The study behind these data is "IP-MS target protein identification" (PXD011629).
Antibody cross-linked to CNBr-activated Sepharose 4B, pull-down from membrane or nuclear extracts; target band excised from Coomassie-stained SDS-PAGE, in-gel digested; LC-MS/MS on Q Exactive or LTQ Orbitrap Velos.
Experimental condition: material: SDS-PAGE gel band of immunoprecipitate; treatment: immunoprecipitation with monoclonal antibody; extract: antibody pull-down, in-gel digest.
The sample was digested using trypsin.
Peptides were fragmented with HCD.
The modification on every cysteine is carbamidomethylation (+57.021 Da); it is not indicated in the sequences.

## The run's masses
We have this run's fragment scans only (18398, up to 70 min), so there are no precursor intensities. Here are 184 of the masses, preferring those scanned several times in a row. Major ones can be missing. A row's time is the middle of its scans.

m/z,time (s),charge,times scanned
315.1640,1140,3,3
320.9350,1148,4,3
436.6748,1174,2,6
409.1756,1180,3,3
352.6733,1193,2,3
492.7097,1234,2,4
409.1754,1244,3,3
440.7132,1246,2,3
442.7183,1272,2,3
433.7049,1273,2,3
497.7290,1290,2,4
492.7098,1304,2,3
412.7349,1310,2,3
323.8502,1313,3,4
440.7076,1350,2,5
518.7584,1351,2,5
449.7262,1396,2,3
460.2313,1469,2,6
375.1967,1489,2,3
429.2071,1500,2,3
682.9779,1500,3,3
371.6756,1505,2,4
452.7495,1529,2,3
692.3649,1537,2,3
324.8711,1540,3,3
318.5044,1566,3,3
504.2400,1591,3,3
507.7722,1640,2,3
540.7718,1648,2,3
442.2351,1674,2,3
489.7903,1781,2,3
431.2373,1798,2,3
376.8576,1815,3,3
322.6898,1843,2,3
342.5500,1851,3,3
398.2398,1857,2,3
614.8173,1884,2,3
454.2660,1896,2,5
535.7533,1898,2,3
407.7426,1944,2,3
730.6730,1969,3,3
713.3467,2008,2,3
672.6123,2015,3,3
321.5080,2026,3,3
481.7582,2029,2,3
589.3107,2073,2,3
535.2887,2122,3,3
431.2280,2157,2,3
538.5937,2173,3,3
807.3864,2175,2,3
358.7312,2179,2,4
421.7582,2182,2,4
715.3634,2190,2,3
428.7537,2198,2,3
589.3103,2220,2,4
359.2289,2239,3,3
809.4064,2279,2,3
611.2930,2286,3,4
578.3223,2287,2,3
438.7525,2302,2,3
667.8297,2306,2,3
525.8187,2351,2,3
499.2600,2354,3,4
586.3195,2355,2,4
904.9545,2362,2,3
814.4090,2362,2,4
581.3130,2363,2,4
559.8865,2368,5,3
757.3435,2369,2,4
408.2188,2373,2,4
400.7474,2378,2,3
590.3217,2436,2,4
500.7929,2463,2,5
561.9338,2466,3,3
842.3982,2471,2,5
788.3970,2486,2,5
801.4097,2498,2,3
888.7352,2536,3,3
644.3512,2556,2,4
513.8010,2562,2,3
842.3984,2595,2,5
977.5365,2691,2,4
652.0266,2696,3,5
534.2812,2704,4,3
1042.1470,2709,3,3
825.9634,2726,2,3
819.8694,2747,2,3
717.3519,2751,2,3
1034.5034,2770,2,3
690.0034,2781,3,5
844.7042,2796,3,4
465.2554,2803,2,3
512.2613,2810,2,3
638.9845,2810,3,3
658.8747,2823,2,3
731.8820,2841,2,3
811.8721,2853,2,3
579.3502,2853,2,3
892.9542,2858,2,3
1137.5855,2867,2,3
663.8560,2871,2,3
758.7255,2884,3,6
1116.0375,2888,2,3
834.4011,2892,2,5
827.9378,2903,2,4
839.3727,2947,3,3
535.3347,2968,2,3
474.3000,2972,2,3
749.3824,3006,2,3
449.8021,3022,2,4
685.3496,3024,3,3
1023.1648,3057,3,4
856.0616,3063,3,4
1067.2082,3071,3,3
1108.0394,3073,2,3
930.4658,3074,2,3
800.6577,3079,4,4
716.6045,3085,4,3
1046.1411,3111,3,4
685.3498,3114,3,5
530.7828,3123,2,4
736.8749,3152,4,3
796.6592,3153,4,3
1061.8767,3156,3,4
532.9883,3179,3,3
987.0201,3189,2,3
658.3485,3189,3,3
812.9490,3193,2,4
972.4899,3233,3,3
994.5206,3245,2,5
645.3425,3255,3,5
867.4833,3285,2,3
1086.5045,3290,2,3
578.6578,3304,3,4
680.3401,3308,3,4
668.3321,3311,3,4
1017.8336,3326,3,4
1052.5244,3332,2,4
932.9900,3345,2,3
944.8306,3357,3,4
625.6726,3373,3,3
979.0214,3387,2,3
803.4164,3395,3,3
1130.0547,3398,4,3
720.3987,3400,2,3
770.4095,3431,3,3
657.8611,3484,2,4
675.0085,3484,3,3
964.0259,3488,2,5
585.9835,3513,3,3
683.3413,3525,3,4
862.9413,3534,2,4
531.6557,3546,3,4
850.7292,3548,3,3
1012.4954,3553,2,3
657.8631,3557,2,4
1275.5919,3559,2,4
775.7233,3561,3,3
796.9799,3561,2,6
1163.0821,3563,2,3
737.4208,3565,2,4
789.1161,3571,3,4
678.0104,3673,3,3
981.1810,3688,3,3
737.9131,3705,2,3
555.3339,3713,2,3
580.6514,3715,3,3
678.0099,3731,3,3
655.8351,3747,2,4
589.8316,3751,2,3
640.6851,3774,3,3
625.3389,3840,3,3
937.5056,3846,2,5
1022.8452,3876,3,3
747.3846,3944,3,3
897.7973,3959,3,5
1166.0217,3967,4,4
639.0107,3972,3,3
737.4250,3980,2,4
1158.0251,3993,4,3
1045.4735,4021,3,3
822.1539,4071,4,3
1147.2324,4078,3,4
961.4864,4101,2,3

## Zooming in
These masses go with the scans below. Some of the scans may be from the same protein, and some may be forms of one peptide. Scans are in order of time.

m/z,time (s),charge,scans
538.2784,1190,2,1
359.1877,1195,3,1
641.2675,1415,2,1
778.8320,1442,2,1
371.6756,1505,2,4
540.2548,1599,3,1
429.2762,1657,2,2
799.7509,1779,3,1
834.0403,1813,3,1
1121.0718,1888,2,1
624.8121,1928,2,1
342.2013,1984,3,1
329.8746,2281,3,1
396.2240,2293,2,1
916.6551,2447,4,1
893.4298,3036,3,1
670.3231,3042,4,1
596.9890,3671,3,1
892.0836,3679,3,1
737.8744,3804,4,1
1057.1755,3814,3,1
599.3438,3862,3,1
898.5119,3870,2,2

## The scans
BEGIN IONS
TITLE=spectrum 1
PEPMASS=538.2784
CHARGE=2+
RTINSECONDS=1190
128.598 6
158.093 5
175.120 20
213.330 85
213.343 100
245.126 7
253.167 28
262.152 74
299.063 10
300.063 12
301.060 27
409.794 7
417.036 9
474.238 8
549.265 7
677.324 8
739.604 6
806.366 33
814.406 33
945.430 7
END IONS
Ion assignments:
175.120 y1
262.152 y2
549.265 y5
677.324 y6
806.366 y7
814.406 b7
158.093 y1-NH3
245.126 y2-NH3
253.167 b2-NH3
Interpretation: LREQGTESR, 99%

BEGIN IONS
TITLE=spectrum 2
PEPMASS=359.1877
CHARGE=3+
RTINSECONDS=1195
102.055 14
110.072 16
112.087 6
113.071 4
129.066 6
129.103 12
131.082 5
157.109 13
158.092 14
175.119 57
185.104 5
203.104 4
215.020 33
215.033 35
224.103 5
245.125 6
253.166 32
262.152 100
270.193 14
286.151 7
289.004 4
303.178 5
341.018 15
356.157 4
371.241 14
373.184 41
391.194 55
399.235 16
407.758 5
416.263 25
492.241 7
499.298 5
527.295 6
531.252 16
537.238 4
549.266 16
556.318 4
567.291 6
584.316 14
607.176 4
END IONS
The same neutral mass as scan 1, at another charge and at about the same time. The peaks in common include that scan's y1, y2 and y5.
Ion assignments:
175.119 y1
262.152 y2
391.194 y3
492.241 y4
549.266 y5
270.193 b2
399.235 b3
527.295 b4
584.316 b5
157.109 y1-H2O
158.092 y1-NH3
245.125 y2-NH3
373.184 y3-H2O
531.252 y5-H2O
253.166 b2-NH3
567.291 b5-NH3
371.241 a3
499.298 a4
556.318 a5
286.151 internal RE
102.055 immonium E
112.087 immonium R-NH3
Interpretation: LREQGTESR, 99%

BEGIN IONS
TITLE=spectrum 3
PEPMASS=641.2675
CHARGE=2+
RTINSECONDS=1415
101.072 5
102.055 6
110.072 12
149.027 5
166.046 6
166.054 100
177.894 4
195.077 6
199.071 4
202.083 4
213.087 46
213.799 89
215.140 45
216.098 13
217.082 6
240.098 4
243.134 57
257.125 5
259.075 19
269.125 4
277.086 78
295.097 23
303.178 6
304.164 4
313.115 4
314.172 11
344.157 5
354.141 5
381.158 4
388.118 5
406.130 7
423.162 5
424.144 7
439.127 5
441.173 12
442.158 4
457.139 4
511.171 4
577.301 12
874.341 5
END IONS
Ion assignments:
166.054 y1
295.097 y2
511.171 y4
243.134 b2
314.172 b3
277.086 y2-H2O
406.130 y3-H2O
215.140 a2
199.071 internal SE-H2O
202.083 internal NS
216.098 internal SQ
217.082 internal SE
257.125 internal QQ
344.157 internal SQQ
101.072 immonium Q
102.055 immonium E
Interpretation: LEASQQNSEEM[Oxidation], 99%

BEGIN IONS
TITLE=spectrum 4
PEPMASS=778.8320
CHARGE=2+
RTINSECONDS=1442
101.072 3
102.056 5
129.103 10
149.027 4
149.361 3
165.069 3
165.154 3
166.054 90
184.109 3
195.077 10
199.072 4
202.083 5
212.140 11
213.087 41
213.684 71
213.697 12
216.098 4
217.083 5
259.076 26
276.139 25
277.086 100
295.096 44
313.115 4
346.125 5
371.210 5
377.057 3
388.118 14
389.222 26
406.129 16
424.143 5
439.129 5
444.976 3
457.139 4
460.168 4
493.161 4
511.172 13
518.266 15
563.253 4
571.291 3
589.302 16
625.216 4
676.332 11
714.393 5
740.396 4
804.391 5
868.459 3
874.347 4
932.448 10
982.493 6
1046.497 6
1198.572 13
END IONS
Against scan 3, this peptide measures about 275.13 Da heavier. Shared peaks include scan 3's y1, y2 and y4. Shifted by that mass: that scan's b2 to 518.266 (b4 here), b3 to 589.302 (b5 here).
Ion assignments:
166.054 y1
295.096 y2
424.143 y3
511.172 y4
625.216 y5
276.139 b2
389.222 b3
518.266 b4
589.302 b5
676.332 b6
804.391 b7
932.448 b8
1046.497 b9
277.086 y2-H2O
406.129 y3-H2O
493.161 y4-H2O
212.140 b2-CH4SO
371.210 b3-H2O
571.291 b5-H2O
740.396 b7-CH4SO
868.459 b8-CH4SO
982.493 b9-CH4SO
1198.572 b11-CH4SO
199.072 internal SE-H2O
202.083 internal NS
216.098 internal SQ
217.083 internal SE
346.125 internal SEE
460.168 internal NSEE
101.072 immonium Q
102.056 immonium E
Interpretation: M[Oxidation]KLEASQQNSEEM[Oxidation], 99%

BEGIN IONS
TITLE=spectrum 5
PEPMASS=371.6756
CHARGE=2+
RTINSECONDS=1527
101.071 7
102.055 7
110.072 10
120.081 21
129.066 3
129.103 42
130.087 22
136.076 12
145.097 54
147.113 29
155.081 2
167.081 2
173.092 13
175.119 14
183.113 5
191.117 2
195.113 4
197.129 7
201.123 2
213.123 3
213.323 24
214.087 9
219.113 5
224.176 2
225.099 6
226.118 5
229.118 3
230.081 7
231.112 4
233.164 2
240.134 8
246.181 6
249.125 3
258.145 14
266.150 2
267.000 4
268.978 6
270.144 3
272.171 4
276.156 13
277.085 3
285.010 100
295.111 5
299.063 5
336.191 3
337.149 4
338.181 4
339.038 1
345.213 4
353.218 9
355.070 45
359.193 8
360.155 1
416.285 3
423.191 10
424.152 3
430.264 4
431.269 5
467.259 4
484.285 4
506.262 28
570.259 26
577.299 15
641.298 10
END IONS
Ion assignments: nothing assigned
Interpretation: no confident match

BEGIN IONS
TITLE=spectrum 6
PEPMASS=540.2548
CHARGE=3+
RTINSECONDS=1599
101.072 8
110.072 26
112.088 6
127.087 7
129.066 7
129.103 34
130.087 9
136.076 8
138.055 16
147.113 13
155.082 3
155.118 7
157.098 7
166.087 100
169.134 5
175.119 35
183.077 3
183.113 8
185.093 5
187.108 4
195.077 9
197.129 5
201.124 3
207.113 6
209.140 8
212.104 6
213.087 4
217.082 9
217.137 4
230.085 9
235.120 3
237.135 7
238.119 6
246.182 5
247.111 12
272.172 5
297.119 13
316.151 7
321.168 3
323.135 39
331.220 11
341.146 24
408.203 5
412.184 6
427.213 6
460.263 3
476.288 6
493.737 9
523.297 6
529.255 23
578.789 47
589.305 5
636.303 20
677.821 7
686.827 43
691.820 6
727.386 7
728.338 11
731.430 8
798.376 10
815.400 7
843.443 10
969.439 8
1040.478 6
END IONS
Ion assignments:
175.119 y1
331.220 y2
460.263 y3
589.305 y4
815.400 y6
408.203 y6²⁺
493.737 y8²⁺
529.255 y9²⁺
578.789 y10²⁺
636.303 y11²⁺
686.827 y12²⁺
247.111 b2
798.376 y6-NH3
969.439 y8-NH3
1040.478 y9-NH3
677.821 y12-H2O²⁺
183.113 b2-CH4SO
316.151 internal TDV
323.135 internal NPE-H2O
341.146 internal NPE
112.088 immonium R-NH3
Interpretation: VM[Oxidation]TDVAGNPEEERR, 99%

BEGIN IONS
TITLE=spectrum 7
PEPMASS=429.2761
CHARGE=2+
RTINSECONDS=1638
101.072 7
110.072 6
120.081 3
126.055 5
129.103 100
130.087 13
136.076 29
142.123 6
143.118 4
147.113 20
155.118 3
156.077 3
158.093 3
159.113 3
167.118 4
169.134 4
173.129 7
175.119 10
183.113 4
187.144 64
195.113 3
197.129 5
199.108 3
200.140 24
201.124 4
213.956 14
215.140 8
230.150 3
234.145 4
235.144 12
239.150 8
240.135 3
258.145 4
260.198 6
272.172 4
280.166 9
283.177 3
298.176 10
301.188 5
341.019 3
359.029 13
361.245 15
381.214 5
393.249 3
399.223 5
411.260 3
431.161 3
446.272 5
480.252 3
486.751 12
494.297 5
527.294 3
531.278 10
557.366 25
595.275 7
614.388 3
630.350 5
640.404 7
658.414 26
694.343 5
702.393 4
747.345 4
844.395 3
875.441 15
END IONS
Ion assignments:
147.113 y1
260.198 y2
361.245 y3
557.366 y5
658.414 y6
200.140 b2
301.188 b3
129.103 y1-H2O
130.087 y1-NH3
640.404 y6-H2O
183.113 b2-NH3
283.177 b3-H2O
381.214 b4-NH3
280.166 internal TPV-H2O
298.176 internal TPV
399.223 internal TPVT
411.260 internal PVTL
Interpretation: AKTPVTLK, 99%

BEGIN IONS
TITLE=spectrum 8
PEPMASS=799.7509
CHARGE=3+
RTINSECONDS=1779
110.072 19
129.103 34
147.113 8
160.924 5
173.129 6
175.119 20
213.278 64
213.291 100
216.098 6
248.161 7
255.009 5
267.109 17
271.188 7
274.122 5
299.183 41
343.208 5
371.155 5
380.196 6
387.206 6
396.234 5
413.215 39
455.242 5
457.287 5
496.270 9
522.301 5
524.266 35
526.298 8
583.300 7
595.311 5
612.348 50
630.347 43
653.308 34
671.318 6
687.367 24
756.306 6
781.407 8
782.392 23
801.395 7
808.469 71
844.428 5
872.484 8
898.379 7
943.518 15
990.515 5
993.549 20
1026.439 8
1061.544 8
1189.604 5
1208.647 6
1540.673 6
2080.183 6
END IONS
Ion assignments:
175.119 y1
343.208 y3
612.348 y6
808.469 y8
993.549 y10
1208.647 y12
299.183 b3
396.234 b4
990.515 b10
1061.544 b11
1189.604 b12
595.311 b12²⁺
630.347 b7-NH3
271.188 a3
380.196 internal PPGQ
Interpretation: RAAPPPGQSQAQSQGQPVPTAPAR, 90%

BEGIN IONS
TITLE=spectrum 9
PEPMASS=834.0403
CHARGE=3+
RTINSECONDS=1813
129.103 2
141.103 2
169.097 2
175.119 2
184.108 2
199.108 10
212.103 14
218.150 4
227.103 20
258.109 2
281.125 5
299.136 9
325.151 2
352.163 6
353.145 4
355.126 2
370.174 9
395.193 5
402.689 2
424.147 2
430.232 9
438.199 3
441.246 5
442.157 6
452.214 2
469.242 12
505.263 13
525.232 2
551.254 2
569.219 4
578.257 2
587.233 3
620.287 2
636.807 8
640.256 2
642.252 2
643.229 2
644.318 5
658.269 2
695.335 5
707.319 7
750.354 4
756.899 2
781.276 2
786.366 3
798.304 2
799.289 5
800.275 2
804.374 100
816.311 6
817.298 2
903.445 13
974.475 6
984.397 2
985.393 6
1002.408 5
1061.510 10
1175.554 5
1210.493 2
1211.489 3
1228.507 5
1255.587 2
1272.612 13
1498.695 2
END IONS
Ion assignments:
218.150 y2
505.263 y5
620.287 y6
707.319 y7
804.374 y8
402.689 y8²⁺
903.445 y9
974.475 y10
1061.510 y11
1175.554 y12
1272.612 y13
636.807 y13²⁺
1498.695 y15
258.109 b2
1002.408 b10
1228.507 b12
129.103 y1-H2O
430.232 y4-H2O
786.366 y8-H2O
1255.587 y13-NH3
355.126 b3-NH3
442.157 b4-NH3
642.252 b6-H2O
643.229 b6-NH3
816.311 b8-H2O
817.298 b8-NH3
984.397 b10-H2O
985.393 b10-NH3
1210.493 b12-H2O
1211.489 b12-NH3
141.103 internal PA-CO
169.097 internal PA
184.108 internal PN-CO
199.108 internal PE-CO
212.103 internal PN
227.103 internal PE
281.125 internal PNS-H2O
299.136 internal PNS
370.174 internal PNSA
395.193 internal PAPE
438.199 internal PEPN
469.242 internal PNSAV
525.232 internal PEPNS
587.233 internal PSDGTE
Interpretation: QENSSNSSPAPEPNSAVPSDGTEAK, 99%

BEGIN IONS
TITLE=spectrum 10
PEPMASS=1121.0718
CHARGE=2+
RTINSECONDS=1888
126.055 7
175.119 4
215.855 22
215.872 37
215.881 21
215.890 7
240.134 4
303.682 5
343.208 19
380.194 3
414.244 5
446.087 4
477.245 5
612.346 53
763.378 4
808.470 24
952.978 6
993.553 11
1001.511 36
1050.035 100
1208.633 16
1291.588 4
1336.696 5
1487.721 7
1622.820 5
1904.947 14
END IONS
Against scan 8, this peptide measures about 156.10 Da lighter. Shared peaks include that scan's y1, y3, y6, y8, y10 and y12. Moved by the same mass: scan 8's b4 to 240.134 (b3 here).
Ion assignments:
175.119 y1
343.208 y3
414.244 y4
612.346 y6
808.470 y8
993.553 y10
1208.633 y12
1336.696 y13
1622.820 y16
1904.947 y19
952.978 y19²⁺
1001.511 y20²⁺
1050.035 y21²⁺
240.134 b3
380.194 internal PPGQ
477.245 internal PPPGQ
Interpretation: AAPPPGQSQAQSQGQPVPTAPAR, 99%

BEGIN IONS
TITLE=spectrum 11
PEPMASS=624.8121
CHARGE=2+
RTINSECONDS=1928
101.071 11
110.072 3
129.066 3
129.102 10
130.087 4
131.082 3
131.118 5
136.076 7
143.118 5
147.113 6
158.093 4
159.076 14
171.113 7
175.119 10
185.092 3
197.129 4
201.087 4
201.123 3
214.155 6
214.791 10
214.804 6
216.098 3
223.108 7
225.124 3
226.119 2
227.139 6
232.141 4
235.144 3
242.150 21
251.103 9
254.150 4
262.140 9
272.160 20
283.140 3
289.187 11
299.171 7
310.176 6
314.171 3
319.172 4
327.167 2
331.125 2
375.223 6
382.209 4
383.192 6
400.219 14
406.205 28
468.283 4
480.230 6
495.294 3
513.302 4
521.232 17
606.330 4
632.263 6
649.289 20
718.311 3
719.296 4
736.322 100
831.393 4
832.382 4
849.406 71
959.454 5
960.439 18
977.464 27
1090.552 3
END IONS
Ion assignments:
175.119 y1
232.141 y2
319.172 y3
406.205 y4
849.406 y8
977.464 y9
171.113 b2
272.160 b3
400.219 b4
158.093 y1-NH3
831.393 y8-H2O
832.382 y8-NH3
959.454 y9-H2O
960.439 y9-NH3
480.230 y9-H2O²⁺
254.150 b3-H2O
382.209 b4-H2O
383.192 b4-NH3
143.118 a2
101.071 immonium Q
Interpretation: VATQEKEGSSGR, 99%

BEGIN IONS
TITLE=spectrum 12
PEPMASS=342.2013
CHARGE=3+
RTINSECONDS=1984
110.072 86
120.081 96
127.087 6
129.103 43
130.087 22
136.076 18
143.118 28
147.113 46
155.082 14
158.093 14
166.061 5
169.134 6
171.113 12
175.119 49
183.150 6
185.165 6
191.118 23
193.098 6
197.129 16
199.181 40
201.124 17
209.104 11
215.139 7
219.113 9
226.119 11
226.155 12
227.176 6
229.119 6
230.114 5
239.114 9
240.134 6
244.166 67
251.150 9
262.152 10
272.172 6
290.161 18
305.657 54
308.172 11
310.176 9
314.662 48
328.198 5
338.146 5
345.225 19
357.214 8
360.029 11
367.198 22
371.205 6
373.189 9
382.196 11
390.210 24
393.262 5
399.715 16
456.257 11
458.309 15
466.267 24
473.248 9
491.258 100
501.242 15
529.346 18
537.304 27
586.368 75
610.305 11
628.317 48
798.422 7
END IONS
Ion assignments:
175.119 y1
262.152 y2
390.210 y3
491.258 y4
628.317 y5
314.662 y5²⁺
371.205 y6²⁺
798.422 y7
399.715 y7²⁺
456.257 y8²⁺
227.176 b2
158.093 y1-NH3
473.248 y4-H2O
610.305 y5-H2O
305.657 y5-H2O²⁺
199.181 a2
308.172 internal GLH
110.072 immonium H
Interpretation: LLGLHTQSR, 99%

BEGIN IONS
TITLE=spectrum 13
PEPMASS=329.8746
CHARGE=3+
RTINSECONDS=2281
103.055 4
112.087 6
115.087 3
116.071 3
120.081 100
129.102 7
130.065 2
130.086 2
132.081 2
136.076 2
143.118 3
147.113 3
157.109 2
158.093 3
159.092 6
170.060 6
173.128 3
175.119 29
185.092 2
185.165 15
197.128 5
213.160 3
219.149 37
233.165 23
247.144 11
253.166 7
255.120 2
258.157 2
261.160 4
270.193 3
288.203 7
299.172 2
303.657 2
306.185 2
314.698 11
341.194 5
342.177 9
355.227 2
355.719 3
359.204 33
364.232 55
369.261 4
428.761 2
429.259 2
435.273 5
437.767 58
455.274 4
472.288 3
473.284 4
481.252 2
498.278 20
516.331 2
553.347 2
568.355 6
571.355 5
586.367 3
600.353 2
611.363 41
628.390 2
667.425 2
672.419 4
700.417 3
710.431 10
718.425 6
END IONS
Ion assignments:
175.119 y1
359.204 y3
258.157 y4²⁺
628.390 y5
314.698 y5²⁺
364.232 y6²⁺
437.767 y7²⁺
261.160 b2
157.109 y1-H2O
158.093 y1-NH3
341.194 y3-H2O
342.177 y3-NH3
498.278 y4-NH3
611.363 y5-NH3
306.185 y5-NH3²⁺
710.431 y6-NH3
355.719 y6-NH3²⁺
428.761 y7-H2O²⁺
355.227 b6-NH3²⁺
233.165 a2
185.092 internal PS
185.165 internal VI-CO
213.160 internal VI
219.149 internal FV-CO
247.144 internal FV
270.193 internal IR
369.261 internal VIR
516.331 internal FVIR
112.087 immonium R-NH3
120.081 immonium F
Interpretation: LFVIRPSR, 99%

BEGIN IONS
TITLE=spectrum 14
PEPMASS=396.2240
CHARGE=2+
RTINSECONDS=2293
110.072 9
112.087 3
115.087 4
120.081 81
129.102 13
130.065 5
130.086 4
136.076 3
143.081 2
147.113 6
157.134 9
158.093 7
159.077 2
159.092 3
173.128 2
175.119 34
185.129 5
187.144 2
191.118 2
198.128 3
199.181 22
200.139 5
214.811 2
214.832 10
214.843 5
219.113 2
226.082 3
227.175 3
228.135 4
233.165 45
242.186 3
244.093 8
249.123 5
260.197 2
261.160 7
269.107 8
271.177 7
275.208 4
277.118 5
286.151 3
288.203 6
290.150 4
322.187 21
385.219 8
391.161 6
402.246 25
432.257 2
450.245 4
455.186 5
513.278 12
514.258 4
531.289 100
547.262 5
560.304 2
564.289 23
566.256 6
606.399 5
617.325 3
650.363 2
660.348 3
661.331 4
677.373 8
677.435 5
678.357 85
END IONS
Ion assignments:
175.119 y1
531.289 y5
678.357 y6
261.160 b2
617.325 b6
158.093 y1-NH3
286.151 y3-NH3
513.278 y5-H2O
514.258 y5-NH3
660.348 y6-H2O
661.331 y6-NH3
233.165 a2
112.087 immonium R-NH3
120.081 immonium F
Interpretation: LFVEGAR, 60%

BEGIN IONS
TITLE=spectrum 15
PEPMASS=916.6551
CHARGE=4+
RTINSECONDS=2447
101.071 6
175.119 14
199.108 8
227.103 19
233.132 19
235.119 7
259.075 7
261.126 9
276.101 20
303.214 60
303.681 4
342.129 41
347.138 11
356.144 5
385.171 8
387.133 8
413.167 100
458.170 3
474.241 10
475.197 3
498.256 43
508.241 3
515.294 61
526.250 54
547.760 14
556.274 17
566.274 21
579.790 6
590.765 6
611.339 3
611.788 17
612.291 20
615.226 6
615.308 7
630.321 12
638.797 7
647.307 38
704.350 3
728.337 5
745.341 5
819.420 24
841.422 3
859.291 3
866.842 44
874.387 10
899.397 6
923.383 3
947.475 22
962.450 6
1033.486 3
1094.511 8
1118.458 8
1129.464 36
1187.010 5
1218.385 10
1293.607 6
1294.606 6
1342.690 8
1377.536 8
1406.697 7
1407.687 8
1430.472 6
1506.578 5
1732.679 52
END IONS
Ion assignments:
175.119 y1
303.214 y2
515.294 y4
630.321 y5
745.341 y6
874.387 y7
1118.458 y9
1377.536 y12
1506.578 y13
1732.679 y15
866.842 y15²⁺
923.383 y16²⁺
1129.464 y20²⁺
261.126 b2
566.274 b5
819.420 b8
947.475 b9
474.241 b9²⁺
1094.511 b10
547.760 b10²⁺
611.788 b11²⁺
1293.607 b12
647.307 b12²⁺
1406.697 b13
638.797 b12-NH3²⁺
1342.690 b13-CH4SO
233.132 a2
199.108 internal PE-CO
227.103 internal PE
235.119 internal PH
276.101 internal QM[Oxidation]
342.129 internal PED
347.138 internal M[Oxidation]QA
356.144 internal PEE
413.167 internal PEDA
475.197 internal QM[Oxidation]QA
526.250 internal PEDAI
615.226 internal PEESGD
101.071 immonium Q
612.291 b11²⁺ 13C
1294.606 b12 13C
Interpretation: M[Oxidation]LPHAPGVQM[Oxidation]QAIPEDAIPEESGDEDEDDPDKR, 99%

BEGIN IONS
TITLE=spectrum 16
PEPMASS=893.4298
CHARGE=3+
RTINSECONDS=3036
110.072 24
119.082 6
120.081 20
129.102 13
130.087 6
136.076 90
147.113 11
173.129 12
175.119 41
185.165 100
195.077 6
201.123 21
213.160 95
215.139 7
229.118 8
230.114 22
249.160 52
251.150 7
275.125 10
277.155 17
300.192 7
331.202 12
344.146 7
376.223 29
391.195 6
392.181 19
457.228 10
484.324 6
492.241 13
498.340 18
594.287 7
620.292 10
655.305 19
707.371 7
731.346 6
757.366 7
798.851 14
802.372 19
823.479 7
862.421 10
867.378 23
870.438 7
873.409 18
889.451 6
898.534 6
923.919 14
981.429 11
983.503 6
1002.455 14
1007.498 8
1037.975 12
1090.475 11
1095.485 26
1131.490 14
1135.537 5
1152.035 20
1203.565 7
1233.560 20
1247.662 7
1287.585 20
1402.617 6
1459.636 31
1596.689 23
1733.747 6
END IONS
Ion assignments:
175.119 y1
391.195 y3
492.241 y4
655.305 y5
802.372 y6
873.409 y7
1002.455 y8
1131.490 y9
1287.585 y11
1402.617 y12
1459.636 y13
1596.689 y14
798.851 y14²⁺
1733.747 y15
867.378 y15²⁺
923.919 y16²⁺
981.429 y17²⁺
1037.975 y18²⁺
1095.485 y19²⁺
1152.035 y20²⁺
1233.560 y21²⁺
213.160 b2
376.223 b3
1135.537 b20-H2O²⁺
185.165 a2
201.123 internal ID-CO
229.118 internal ID
249.160 internal LY-CO
251.150 internal IH
275.125 internal HH
277.155 internal LY
344.146 internal DID
392.181 internal YID
457.228 internal IDID
110.072 immonium H
120.081 immonium F
136.076 immonium Y
Interpretation: VLYIDIDIHHGDGVEEAFYTTDR, 99%

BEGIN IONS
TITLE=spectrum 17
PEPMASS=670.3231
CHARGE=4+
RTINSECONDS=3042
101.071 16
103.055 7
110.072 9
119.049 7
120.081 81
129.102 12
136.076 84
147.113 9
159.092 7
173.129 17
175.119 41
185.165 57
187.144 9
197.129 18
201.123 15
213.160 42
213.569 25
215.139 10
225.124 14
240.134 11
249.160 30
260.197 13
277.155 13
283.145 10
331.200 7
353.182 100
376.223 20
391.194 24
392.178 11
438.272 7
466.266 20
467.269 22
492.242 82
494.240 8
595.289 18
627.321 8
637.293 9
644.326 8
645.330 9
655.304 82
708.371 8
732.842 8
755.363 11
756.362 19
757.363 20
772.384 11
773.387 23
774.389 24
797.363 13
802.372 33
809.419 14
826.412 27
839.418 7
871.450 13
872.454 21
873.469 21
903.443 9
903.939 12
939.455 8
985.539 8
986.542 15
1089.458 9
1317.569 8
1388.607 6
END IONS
The same neutral mass as scan 16, in a different charge state and at about the same time. Recurring here: scan 16's b2, b3, y1, y3, y4, y5 and y6.
Ion assignments:
175.119 y1
391.194 y3
492.242 y4
655.304 y5
802.372 y6
213.160 b2
376.223 b3
774.389 b14²⁺
903.443 b16²⁺
637.293 y5-H2O
185.165 a2
249.160 internal LY-CO
277.155 internal LY
392.178 internal YID
110.072 immonium H
120.081 immonium F
136.076 immonium Y
903.939 b16²⁺ 13C
Interpretation: VLYIDIDIHHGDGVEEAFYTTDR, 90%
Likely interfering peptide: VHYENNSPFLTITSMTR, 3+, precursor 670.66. Ions: y4 494.240, y5 595.289, y6 708.371, y7 809.419

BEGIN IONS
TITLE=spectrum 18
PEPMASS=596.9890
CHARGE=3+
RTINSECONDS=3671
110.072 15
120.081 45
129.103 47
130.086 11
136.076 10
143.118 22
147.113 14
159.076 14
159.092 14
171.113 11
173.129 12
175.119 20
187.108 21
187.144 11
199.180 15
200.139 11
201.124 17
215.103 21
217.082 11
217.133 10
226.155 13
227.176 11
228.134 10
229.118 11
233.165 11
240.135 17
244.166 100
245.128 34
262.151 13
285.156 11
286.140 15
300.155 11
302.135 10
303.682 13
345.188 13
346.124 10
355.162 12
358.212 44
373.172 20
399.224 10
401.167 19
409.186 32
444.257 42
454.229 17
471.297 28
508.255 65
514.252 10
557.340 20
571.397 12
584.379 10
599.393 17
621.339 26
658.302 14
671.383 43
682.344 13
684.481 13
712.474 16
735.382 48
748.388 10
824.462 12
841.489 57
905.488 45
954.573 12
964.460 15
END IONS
Ion assignments:
175.119 y1
262.151 y2
409.186 y3
508.255 y4
621.339 y5
735.382 y6
905.488 y8
159.076 b2
373.172 b4
658.302 b7
345.188 y3-CH4SO
444.257 y4-CH4SO
557.340 y5-CH4SO
671.383 y6-CH4SO
841.489 y8-CH4SO
954.573 y9-CH4SO
240.135 b3-H2O
355.162 b4-H2O
454.229 b5-H2O
285.156 internal GLN
286.140 internal DVA
300.155 internal ADL
302.135 internal SVD
399.224 internal VADL
401.167 internal DVAD
Interpretation: ASVDVADLIGLNLVM[Oxidation]SR, 99%
Likely interfering peptide: KIPFIILSEEFIDPK, 3+, precursor 597.01. Ions: y1 147.113, y2 244.166, b5 599.393, b6 712.474, y6 748.388, y8 964.460

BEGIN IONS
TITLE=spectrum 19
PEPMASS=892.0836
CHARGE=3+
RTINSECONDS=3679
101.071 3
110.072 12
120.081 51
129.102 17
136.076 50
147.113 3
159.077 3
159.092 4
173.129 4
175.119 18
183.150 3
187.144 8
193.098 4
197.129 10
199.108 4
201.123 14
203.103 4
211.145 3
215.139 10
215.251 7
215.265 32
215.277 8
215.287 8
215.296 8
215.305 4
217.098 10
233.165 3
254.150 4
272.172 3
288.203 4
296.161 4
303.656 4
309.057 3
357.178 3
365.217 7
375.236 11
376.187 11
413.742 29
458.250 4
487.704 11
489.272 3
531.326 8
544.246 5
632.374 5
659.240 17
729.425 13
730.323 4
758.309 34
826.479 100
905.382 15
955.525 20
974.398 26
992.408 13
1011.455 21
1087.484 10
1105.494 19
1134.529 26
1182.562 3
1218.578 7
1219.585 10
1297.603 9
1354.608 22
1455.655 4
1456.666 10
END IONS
Ion assignments: nothing assigned
Interpretation: unknown

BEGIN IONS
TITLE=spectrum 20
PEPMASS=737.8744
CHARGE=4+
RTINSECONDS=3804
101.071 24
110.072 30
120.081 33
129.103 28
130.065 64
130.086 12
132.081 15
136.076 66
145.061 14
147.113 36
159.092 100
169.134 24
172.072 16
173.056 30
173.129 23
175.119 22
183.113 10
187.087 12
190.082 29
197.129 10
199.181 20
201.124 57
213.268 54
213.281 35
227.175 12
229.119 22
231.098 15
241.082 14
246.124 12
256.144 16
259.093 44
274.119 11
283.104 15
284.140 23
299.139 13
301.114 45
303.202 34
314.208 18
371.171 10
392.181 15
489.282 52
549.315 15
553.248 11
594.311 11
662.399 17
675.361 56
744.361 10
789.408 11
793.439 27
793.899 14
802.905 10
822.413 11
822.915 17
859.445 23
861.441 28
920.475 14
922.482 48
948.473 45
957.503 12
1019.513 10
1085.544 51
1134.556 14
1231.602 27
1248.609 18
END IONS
Ion assignments:
147.113 y1
303.202 y3
489.282 y4
675.361 y5
861.441 y6
948.473 y7
1134.556 y8
1231.602 y9
173.056 b2
301.114 b3
802.905 b14²⁺
859.445 b15²⁺
129.103 y1-H2O
130.086 y1-NH3
1085.544 y17-H2O²⁺
283.104 b3-H2O
744.361 b7-NH3
793.899 b14-H2O²⁺
145.061 a2
173.129 internal VT-CO
183.113 internal VT-H2O
201.124 internal VT
246.124 internal WS-CO
256.144 internal PW-CO
274.119 internal WS
284.140 internal PW
371.171 internal PWS
101.071 immonium Q
110.072 immonium H
120.081 immonium F
159.092 immonium W
Interpretation: DGQVTFLHVFHHSVLPWSWWWGVK, 90%

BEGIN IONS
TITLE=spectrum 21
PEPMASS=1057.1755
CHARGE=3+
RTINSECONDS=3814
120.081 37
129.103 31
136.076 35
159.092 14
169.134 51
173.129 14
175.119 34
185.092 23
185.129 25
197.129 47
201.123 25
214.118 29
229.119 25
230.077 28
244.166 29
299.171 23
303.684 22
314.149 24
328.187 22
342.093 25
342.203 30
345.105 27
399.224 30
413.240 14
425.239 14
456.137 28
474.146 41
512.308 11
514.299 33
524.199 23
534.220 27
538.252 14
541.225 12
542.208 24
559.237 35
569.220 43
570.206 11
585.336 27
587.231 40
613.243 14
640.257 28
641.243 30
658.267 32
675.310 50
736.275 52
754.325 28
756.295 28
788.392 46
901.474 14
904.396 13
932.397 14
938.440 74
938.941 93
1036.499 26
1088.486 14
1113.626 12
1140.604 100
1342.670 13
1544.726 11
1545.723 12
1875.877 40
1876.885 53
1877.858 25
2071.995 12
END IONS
Ion assignments:
538.252 y4
675.310 y5
788.392 y6
901.474 y7
1140.604 y10
1342.670 y12
1544.726 y14
1875.877 y17
938.440 y17²⁺
2071.995 y19
1036.499 y19²⁺
474.146 b4
587.231 b5
658.267 b6
129.103 y1-H2O
342.093 b3-H2O
456.137 b4-H2O
569.220 b5-H2O
570.206 b5-NH3
640.257 b6-H2O
641.243 b6-NH3
754.325 b7-NH3
559.237 a5
299.171 internal NIA
328.187 internal IDV
342.203 internal IID
345.105 internal DDN
413.240 internal AIID
425.239 internal IDVP
534.220 internal PSFSD
120.081 immonium F
938.941 y17²⁺ 13C
1545.723 y14 13C
1876.885 y17 13C
Interpretation: EDDNIAIIDVPVPSFSDSDPAAIIHDFEK, 90%

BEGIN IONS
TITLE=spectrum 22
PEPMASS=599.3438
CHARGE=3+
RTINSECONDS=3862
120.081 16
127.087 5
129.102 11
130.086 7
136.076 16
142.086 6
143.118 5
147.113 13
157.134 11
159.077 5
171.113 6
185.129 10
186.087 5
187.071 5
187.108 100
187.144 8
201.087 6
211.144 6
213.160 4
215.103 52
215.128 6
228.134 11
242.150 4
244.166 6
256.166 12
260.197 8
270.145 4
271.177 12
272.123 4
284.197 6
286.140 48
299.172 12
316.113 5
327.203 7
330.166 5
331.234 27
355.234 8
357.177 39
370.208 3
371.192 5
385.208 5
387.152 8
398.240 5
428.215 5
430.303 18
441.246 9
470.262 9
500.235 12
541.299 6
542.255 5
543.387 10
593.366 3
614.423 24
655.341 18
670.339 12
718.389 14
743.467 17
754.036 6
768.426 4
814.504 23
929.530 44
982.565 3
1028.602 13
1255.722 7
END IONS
Ion assignments:
147.113 y1
260.197 y2
331.234 y3
430.303 y4
543.387 y5
614.423 y6
743.467 y7
814.504 y8
929.530 y9
1028.602 y10
1255.722 y13
215.103 b2
286.140 b3
357.177 b4
470.262 b5
541.299 b6
655.341 b8
768.426 b9
129.102 y1-H2O
130.086 y1-NH3
187.108 a2
143.118 internal VA-CO
157.134 internal AI-CO
159.077 internal DA-CO
171.113 internal VA
185.129 internal AI
186.087 internal AGG
187.071 internal DA
201.087 internal AE
213.160 internal LV
228.134 internal GGL
242.150 internal VAA
256.166 internal AAI
272.123 internal AEA
284.197 internal ALV
299.172 internal IAGG
316.113 internal DAE
327.203 internal AAIA
355.234 internal VAAI
385.208 internal GLVD
387.152 internal DAEA
Interpretation: DVAAIAGGLVDAEALVALK, 99%

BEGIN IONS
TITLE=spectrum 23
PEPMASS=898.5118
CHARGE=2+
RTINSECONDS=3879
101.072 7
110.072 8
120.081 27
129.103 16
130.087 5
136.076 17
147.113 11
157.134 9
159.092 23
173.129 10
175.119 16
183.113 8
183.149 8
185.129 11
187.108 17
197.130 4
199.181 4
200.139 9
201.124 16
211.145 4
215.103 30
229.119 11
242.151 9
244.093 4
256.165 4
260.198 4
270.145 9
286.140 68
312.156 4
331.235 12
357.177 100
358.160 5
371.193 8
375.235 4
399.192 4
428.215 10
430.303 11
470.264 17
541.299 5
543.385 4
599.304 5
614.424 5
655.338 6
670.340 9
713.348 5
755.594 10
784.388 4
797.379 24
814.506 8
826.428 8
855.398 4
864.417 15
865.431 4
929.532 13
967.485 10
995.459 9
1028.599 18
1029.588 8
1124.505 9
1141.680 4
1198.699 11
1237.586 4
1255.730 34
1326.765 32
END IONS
Same neutral mass as scan 22, at another charge and at about the same time. The peaks in common include that scan's y3, y4, y5, y6, y8, y9, y10 and y13.
Ion assignments:
147.113 y1
260.198 y2
331.235 y3
430.303 y4
543.385 y5
614.424 y6
814.506 y8
929.532 y9
1028.599 y10
1141.680 y11
1198.699 y12
1255.730 y13
1326.765 y14
215.103 b2
286.140 b3
357.177 b4
470.264 b5
541.299 b6
655.338 b8
129.103 y1-H2O
130.087 y1-NH3
187.108 a2
157.134 internal AI-CO
185.129 internal AI
242.151 internal VAA
256.165 internal AAI
Interpretation: DVAAIAGGLVDAEALVALK, 99%

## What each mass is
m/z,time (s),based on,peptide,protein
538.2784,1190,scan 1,LREQGTESR,TMPO
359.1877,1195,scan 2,LREQGTESR,TMPO
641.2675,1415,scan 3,LEASQQNSEEM[Oxidation],BCL7A
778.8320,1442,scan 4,M[Oxidation]KLEASQQNSEEM[Oxidation],BCL7A
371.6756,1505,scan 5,not assigned,-
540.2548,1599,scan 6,VM[Oxidation]TDVAGNPEEERR,SMARCD3
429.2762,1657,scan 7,AKTPVTLK,TMPO
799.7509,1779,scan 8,RAAPPPGQSQAQSQGQPVPTAPAR,SMARCD3
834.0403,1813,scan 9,QENSSNSSPAPEPNSAVPSDGTEAK,BCL7A
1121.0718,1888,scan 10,AAPPPGQSQAQSQGQPVPTAPAR,SMARCD3
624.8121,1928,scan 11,VATQEKEGSSGR,ITM2A
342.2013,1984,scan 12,LLGLHTQSR,SMARCD3
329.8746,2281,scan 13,LFVIRPSR,NDUFB5
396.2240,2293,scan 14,LFVEGAR (uncertain),-
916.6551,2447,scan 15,M[Oxidation]LPHAPGVQM[Oxidation]QAIPEDAIPEESGDEDEDDPDKR,HDAC1
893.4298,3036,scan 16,VLYIDIDIHHGDGVEEAFYTTDR,HDAC1 (or a close relative)
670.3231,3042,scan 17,VLYIDIDIHHGDGVEEAFYTTDR,HDAC1 (or a close relative)
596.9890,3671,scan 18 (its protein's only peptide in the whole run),ASVDVADLIGLNLVM[Oxidation]SR,TMEM147 (rests on one peptide)
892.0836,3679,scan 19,not assigned,-
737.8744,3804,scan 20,DGQVTFLHVFHHSVLPWSWWWGVK,ELOVL1
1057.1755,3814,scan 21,EDDNIAIIDVPVPSFSDSDPAAIIHDFEK,ITM2A
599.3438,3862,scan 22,DVAAIAGGLVDAEALVALK,NDUFS1
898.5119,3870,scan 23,DVAAIAGGLVDAEALVALK,NDUFS1

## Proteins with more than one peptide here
- Scans 1, 2 and 7: 2 peptides of Lamina-associated polypeptide 2, isoforms beta/gamma (TMPO, P42167, Homo sapiens). These scans cover residues 149-157 and 206-213 of its 454 residues.
- Scans 3, 4 and 9: 3 peptides of B-cell CLL/lymphoma 7 protein family member A (BCL7A, Q4VC05, Homo sapiens). These scans cover residues 107-131 and 198-210 of its 210 residues.
- Scans 6, 8, 10 and 12: 4 peptides of SWI/SNF-related matrix-associated actin-dependent regulator of chromatin subfamily D member 3 (SMARCD3, Q6STE5, Homo sapiens). These scans cover residues 71-94, 272-280 and 433-446 of its 483 residues.
- Scans 11 and 21: 2 peptides of Integral membrane protein 2A (ITM2A, O43736, Homo sapiens). These scans cover residues 41-52 and 119-147 of its 263 residues.
- Scans 15, 16 and 17: 2 peptides of Histone deacetylase 1 (HDAC1, Q13547, Homo sapiens). These scans cover residues 170-192 and 372-404 of its 482 residues. 1 of the peptides could also come from a close relative.